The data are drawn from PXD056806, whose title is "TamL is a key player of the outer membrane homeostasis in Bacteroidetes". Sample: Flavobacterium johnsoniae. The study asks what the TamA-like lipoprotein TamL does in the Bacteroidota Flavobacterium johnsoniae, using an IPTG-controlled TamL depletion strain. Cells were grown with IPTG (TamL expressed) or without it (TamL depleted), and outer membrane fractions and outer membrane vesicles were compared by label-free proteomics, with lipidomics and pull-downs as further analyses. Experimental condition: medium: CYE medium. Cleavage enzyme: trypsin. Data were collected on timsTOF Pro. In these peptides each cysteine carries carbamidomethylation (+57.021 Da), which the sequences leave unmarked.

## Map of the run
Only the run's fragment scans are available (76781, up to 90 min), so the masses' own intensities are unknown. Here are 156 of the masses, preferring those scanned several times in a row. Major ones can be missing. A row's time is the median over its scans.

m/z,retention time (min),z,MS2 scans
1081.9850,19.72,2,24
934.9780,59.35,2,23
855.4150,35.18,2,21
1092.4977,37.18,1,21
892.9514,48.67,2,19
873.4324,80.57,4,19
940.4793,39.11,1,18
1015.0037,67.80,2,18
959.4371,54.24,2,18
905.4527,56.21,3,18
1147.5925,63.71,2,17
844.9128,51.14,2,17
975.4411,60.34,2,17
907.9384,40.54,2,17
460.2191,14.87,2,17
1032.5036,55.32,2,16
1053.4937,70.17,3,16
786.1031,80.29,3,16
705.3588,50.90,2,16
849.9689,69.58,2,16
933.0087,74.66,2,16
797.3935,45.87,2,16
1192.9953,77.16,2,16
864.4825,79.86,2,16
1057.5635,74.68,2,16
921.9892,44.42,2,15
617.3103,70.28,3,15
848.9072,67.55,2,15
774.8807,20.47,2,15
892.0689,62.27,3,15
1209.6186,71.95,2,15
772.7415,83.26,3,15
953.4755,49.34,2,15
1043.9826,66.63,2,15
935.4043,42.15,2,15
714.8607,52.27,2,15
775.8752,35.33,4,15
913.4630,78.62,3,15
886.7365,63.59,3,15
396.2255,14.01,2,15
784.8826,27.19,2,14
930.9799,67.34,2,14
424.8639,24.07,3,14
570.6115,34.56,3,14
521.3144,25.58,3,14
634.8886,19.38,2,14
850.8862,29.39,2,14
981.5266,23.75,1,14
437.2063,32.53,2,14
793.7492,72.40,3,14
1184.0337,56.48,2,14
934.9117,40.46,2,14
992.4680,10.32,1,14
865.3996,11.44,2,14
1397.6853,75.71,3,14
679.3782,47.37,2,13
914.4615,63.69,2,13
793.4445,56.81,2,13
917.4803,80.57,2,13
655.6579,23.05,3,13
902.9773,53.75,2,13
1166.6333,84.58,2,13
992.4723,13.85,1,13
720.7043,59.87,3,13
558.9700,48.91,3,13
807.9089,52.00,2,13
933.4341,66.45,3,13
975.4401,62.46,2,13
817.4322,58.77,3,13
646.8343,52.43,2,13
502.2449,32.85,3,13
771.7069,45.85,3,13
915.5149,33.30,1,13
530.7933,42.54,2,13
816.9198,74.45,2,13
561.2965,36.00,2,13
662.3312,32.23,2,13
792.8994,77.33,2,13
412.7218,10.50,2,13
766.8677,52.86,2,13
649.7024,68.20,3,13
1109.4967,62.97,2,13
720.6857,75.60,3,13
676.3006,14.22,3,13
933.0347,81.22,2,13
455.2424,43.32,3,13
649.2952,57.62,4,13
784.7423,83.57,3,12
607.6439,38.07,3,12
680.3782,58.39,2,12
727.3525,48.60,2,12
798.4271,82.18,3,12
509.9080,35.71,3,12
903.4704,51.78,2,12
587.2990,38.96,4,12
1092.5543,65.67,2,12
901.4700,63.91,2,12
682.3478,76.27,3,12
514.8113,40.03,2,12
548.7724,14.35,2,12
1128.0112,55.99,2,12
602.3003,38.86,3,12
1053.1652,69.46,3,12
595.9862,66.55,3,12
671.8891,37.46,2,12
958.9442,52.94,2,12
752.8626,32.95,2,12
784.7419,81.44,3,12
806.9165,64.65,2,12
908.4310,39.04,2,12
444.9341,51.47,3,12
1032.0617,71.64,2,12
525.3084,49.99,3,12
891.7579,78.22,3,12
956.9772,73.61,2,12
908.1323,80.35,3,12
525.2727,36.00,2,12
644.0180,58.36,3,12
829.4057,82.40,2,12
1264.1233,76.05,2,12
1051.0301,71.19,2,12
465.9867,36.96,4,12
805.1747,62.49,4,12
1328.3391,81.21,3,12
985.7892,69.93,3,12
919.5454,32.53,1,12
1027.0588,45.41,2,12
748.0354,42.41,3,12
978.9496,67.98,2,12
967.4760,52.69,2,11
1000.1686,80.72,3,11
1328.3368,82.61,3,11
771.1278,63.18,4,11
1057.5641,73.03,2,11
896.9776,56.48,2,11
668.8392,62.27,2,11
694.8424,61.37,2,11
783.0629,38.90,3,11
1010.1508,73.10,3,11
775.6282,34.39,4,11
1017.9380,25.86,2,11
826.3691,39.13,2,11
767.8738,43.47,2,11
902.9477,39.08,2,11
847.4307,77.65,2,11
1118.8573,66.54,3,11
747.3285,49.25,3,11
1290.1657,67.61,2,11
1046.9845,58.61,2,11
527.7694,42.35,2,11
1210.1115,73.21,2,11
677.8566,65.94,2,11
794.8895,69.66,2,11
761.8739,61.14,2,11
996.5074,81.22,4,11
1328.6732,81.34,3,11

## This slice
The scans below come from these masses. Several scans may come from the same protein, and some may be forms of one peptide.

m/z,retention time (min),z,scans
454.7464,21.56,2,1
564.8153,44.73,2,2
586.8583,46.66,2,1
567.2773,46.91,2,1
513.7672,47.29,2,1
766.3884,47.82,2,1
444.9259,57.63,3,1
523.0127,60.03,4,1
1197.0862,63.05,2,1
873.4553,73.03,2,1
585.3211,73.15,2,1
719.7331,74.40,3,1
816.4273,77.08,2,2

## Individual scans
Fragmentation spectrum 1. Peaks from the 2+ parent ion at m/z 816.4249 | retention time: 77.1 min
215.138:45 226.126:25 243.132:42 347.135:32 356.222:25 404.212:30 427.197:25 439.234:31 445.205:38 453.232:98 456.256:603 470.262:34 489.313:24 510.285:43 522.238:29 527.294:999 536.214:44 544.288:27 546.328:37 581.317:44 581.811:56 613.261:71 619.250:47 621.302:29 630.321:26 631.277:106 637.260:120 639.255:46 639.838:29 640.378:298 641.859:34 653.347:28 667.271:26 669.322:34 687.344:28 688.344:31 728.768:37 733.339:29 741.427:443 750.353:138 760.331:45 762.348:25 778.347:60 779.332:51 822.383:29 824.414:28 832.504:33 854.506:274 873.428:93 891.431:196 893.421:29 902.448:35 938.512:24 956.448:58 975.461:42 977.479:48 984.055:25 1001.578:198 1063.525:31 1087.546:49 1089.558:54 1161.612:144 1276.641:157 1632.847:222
Proposed sequence: ELLDCFITIAPSPR (0.99)
Annotation: 215.138 [a2]; 243.132 [b2]; 356.222 [b3]; 439.234 [y4-NH3]; 453.232 [b4-H2O]; 456.256 [y4]; 522.238 [int CFIT]; 527.294 [y5]; 581.317 [y10²⁺]; 613.261 [b5-H2O]; 631.277 [b5]; 640.378 [y6]; 741.427 [y7]; 750.353 [a6]; 760.331 [b6-H2O]; 778.347 [b6]; 854.506 [y8]; 873.428 [b7-H2O]; 891.431 [b7]; 1001.578 [y9]; 1087.546 [b9-H2O]; 1161.612 [y10]; 1276.641 [y11]

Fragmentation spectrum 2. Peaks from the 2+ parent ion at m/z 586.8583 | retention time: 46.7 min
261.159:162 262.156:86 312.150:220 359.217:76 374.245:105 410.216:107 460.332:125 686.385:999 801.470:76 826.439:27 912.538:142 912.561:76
Proposed sequence: IFLIPNKEAK (0.90)
Annotation: 261.159 [b2]; 374.245 [b3]; 686.385 [y6]; 912.561 [y8]

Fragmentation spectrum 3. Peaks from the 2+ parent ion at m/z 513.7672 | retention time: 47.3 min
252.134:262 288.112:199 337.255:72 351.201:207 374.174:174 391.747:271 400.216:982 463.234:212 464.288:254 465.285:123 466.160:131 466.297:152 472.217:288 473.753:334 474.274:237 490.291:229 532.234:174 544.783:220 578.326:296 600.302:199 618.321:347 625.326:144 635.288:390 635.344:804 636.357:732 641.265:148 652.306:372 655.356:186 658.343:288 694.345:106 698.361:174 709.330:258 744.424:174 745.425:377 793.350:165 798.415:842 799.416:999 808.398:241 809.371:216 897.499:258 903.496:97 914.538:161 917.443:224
Proposed sequence: EVYGNLGFK (0.99)
Annotation: 351.201 [y3]; 374.174 [b3-H2O]; 464.288 [y4]; 578.326 [y5]; 618.321 [y6-NH3]; 635.344 [y6]; 798.415 [y7]; 897.499 [y8]

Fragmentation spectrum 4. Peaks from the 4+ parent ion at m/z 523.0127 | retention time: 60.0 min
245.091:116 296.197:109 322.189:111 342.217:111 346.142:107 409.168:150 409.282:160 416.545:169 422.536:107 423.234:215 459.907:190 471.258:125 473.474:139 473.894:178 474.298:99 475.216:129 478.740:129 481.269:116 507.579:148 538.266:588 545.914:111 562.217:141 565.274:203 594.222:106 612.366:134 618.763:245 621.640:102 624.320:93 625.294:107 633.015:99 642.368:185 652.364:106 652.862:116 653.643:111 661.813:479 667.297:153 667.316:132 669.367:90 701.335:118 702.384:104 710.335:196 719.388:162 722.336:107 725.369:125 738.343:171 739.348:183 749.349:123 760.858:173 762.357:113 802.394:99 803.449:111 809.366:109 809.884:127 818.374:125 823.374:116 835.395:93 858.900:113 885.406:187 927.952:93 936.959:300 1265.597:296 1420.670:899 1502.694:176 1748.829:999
Proposed sequence: INILDTPGHKDFAEDTFR (0.99)
Annotation: 322.189 [y2]; 422.536 [y10³⁺]; 423.234 [y3]; 473.894 [y12³⁺]; 507.579 [y13³⁺]; 538.266 [y4]; 545.914 [y14³⁺]; 652.364 [b6-H2O]; 661.813 [y11²⁺]; 667.297 [y5]; 701.335 [y12-H2O²⁺]; 710.335 [y12²⁺]; 738.343 [y6]; 760.858 [y13²⁺]; 809.366 [y14-H2O²⁺]; 818.374 [y14²⁺]; 885.406 [y7]; 1265.597 [y10]; 1502.694 [y13-H2O]; 1748.829 [y15]

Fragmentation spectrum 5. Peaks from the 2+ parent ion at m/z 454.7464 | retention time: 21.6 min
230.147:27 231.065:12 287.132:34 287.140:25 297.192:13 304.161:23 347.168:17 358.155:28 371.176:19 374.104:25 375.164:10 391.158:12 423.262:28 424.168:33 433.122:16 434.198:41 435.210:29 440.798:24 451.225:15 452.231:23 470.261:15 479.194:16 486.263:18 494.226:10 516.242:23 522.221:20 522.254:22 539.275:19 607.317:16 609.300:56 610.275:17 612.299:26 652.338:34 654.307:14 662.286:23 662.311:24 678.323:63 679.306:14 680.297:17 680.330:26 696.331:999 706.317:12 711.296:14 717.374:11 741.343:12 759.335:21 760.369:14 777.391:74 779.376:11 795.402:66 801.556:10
Proposed sequence: IVSGTFER (0.99)
Annotation: 287.132 [y2-NH3]; 304.161 [y2]; 434.198 [y3-NH3]; 451.225 [y3]; 609.300 [y5]; 678.323 [y6-H2O]; 679.306 [y6-NH3]; 696.331 [y6]; 777.391 [y7-H2O]; 795.402 [y7]

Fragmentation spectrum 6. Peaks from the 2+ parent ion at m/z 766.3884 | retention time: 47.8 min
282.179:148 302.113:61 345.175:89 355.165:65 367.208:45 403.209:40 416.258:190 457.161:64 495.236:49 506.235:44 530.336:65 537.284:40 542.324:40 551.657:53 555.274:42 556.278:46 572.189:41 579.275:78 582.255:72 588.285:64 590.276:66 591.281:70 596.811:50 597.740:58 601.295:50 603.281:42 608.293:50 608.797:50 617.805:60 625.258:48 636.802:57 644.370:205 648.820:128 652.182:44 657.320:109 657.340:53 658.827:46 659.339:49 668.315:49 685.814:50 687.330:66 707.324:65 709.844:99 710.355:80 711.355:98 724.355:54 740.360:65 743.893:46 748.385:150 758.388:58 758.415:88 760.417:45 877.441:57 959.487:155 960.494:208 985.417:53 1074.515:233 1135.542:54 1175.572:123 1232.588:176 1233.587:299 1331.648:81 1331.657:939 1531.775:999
Proposed sequence: ISVGTDSNNDLQLR (0.99)
Annotation: 282.179 [b3-H2O]; 345.175 [int SVGT]; 416.258 [y3]; 555.274 [b6-H2O]; 579.275 [y10-H2O²⁺]; 588.285 [y10²⁺]; 644.370 [y5]; 657.320 [y12-H2O²⁺]; 709.844 [y13²⁺]; 758.415 [y6]; 959.487 [y8]; 985.417 [b10-H2O]; 1074.515 [y9]; 1175.572 [y10]; 1232.588 [y11]; 1331.657 [y12]; 1531.775 [precursor]

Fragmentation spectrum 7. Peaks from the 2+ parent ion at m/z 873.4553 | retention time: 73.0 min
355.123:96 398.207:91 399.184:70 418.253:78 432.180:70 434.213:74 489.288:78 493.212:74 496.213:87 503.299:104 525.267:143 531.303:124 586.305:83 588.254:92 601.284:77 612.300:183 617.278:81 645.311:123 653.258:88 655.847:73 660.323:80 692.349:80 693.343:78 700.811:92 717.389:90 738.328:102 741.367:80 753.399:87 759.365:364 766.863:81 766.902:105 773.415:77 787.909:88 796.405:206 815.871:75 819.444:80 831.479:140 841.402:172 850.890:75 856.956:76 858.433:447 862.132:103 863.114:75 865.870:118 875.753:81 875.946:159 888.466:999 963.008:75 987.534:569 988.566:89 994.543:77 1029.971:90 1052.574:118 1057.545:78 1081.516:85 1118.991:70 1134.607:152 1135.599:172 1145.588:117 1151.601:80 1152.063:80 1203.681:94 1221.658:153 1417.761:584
Proposed sequence: VNDPVSFVPVTELSDK (0.90)
Annotation: 525.267 [b5]; 612.300 [b6]; 692.349 [y6]; 741.367 [b7-H2O]; 759.365 [b7]; 766.902 [y14²⁺]; 773.415 [y7-H2O]; 841.402 [b8-NH3]; 858.433 [b8]; 888.466 [y8]; 987.534 [y9]; 1134.607 [y10]; 1221.658 [y11]; 1417.761 [y13]

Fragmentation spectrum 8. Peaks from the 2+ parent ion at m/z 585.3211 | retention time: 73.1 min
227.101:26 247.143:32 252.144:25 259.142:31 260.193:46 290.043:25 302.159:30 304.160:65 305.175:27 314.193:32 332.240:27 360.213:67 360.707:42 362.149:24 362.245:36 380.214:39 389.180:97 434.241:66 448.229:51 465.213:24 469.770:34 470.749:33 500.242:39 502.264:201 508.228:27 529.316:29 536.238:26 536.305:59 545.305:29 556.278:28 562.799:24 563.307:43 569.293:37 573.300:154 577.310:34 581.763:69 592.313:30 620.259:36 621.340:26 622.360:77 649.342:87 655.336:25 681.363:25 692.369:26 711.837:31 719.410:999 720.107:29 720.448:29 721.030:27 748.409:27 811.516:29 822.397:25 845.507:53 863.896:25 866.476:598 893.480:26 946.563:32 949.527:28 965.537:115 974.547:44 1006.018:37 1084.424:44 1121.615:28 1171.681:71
Proposed sequence: GFVFPYQLAK (0.90)
Annotation: 247.143 [int FV]; 304.160 [b3]; 360.213 [y6²⁺]; 389.180 [int PYQ]; 502.264 [int PYQL]; 573.300 [int PYQLA]; 622.360 [y5]; 719.410 [y6]; 822.397 [b7-NH3]; 866.476 [y7]; 965.537 [y8]

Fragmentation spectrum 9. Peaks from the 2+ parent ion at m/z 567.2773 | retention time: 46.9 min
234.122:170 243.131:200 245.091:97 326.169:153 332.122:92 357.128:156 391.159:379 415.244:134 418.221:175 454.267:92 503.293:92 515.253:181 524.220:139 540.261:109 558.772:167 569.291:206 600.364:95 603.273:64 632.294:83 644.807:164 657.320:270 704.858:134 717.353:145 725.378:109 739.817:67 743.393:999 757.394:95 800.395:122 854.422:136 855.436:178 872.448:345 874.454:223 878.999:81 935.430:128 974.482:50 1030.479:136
Proposed sequence: NFEPIDVDGK (0.60); or something unlisted (0.40)
Annotation: 234.122 [a2]; 245.091 [b2-NH3]; 326.169 [int PID]; 391.159 [b3]; 515.253 [y5-H2O]; 558.772 [precursor-NH3²⁺]; 725.378 [y7-H2O]; 743.393 [y7]; 854.422 [y8-H2O]; 872.448 [y8]

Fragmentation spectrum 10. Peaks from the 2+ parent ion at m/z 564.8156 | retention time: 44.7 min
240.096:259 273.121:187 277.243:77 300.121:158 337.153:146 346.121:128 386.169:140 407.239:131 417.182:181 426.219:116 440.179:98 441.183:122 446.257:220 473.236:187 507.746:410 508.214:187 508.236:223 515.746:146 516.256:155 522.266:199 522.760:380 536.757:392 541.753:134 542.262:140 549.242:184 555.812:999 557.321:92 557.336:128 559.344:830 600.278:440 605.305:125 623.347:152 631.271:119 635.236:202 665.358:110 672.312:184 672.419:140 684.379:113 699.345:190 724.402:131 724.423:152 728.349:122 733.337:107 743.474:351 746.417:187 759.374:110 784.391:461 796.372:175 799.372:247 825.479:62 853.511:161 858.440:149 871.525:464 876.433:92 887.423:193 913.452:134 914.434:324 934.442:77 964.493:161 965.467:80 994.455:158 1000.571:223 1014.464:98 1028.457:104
Proposed sequence: QEQALLGIEK (0.99)
Annotation: 240.096 [b2-H2O]; 386.169 [b3]; 440.179 [b4-NH3]; 446.257 [y4]; 555.812 [precursor-H2O²⁺]; 559.344 [y5]; 665.358 [b6-H2O]; 672.419 [y6]; 743.474 [y7]; 853.511 [y8-H2O]; 871.525 [y8]; 964.493 [b9-H2O]; 1000.571 [y9]

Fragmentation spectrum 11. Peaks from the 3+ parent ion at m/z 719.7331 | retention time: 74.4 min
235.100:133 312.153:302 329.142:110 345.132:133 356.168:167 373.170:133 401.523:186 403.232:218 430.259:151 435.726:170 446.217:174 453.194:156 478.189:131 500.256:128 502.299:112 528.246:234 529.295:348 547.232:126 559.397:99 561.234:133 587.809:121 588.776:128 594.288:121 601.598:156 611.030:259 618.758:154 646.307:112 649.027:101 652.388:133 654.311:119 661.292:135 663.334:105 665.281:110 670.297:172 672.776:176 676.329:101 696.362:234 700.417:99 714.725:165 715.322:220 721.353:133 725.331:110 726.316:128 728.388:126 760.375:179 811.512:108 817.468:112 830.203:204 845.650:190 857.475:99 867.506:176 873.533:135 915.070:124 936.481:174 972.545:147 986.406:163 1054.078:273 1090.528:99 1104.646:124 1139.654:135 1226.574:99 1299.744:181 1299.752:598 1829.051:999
Relative to scan 7, this peptide measures about 411.28 Da heavier. Shifted by that mass, divided by the ion's charge: that scan's y8 to 1299.752 (y12 here), y13 to 1829.051 (y17 here), y14²⁺ to 972.545 (y18²⁺ here).
Proposed sequence: VNDPVSFVPVTELSDKGIIK (0.60); or something unlisted (0.40)
Annotation: 329.142 [b3]; 594.288 [b6-H2O]; 873.533 [y8]; 972.545 [y18²⁺]; 1299.752 [y12]; 1829.051 [y17]

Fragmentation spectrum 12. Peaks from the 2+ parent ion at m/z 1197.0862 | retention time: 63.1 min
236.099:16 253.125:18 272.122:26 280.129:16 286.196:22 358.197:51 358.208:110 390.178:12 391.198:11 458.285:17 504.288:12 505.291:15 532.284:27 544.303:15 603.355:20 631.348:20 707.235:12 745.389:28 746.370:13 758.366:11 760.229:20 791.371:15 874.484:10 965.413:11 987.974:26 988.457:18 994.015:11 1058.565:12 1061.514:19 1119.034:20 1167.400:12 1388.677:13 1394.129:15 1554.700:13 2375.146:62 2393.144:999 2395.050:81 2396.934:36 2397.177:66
Proposed sequence: GVDFIVCNTDSQALQNSSVPNK (0.90)
Annotation: 272.122 [b3]; 358.208 [y3]; 532.284 [b5]; 544.303 [y5]; 631.348 [b6]; 745.389 [y7]; 791.371 [b7]; 987.974 [y18²⁺]; 988.457 [b9-H2O]; 1061.514 [y19²⁺]; 1119.034 [y20²⁺]; 2393.144 [precursor]

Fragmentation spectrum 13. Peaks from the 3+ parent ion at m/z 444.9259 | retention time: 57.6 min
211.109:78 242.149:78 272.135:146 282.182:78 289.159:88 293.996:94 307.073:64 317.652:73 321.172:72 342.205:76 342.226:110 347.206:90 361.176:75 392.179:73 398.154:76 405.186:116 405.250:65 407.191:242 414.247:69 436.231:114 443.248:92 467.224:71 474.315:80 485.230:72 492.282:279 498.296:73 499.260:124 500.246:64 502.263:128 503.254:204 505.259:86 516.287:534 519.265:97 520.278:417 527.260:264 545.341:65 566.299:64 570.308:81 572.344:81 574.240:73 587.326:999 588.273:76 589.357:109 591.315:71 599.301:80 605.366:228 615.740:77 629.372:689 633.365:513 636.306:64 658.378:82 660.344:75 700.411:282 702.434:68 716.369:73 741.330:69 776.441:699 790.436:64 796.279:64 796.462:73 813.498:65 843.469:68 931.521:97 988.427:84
Proposed sequence: KYDLIIANINR (0.99)
Annotation: 272.135 [y2-NH3]; 289.159 [y2]; 342.205 [int DLI]; 392.179 [int YDL]; 407.191 [b3]; 492.282 [a4]; 499.260 [y4-NH3]; 502.263 [b4-H2O]; 503.254 [b4-NH3]; 516.287 [y4]; 520.278 [b4]; 570.308 [y5-NH3]; 587.326 [y5]; 605.366 [a5]; 633.365 [b5]; 700.411 [y6]; 796.462 [y7-NH3]; 813.498 [y7]; 931.521 [b8]

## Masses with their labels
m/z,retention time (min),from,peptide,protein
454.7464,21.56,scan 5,IVSGTFER,prfC
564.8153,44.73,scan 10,QEQALLGIEK,ftsZ
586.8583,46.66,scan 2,IFLIPNKEAK,Peptidoglycan-binding LysM (A5FND2)
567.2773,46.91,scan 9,NFEPIDVDGK (uncertain),"prmA, if the peptide is right"
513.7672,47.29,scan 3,EVYGNLGFK,ftsZ
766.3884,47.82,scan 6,ISVGTDSNNDLQLR,ftsZ
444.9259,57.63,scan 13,KYDLIIANINR,prmA
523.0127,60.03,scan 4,INILDTPGHKDFAEDTFR,prfC
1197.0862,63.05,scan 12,GVDFIVCNTDSQALQNSSVPNK,ftsZ
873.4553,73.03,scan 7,VNDPVSFVPVTELSDK,ftsZ
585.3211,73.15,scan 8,GFVFPYQLAK,Peptidoglycan-binding LysM (A5FND2)
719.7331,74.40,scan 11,VNDPVSFVPVTELSDKGIIK (uncertain),"ftsZ, if the peptide is right"
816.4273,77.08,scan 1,ELLDCFITIAPSPR,prfC

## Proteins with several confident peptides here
- Scans 1, 4 and 5: 3 peptides of Peptide chain release factor 3 (prfC, A0A1M6S857). These scans cover residues 81-98, 265-278 and 318-325 of its 530 residues.
- Scans 2 and 8: 2 peptides of Peptidoglycan-binding LysM (Fjoh_0246, A5FND2). These scans cover residues 105-114 and 284-293 of its 473 residues.
- Scans 3, 6, 7, 10 and 12: 5 peptides of Cell division protein FtsZ (ftsZ, A5FIX1). These scans cover residues 45-66, 153-162, 180-188, 500-515 and 636-649 of its 660 residues. Scan 11 may belong here too.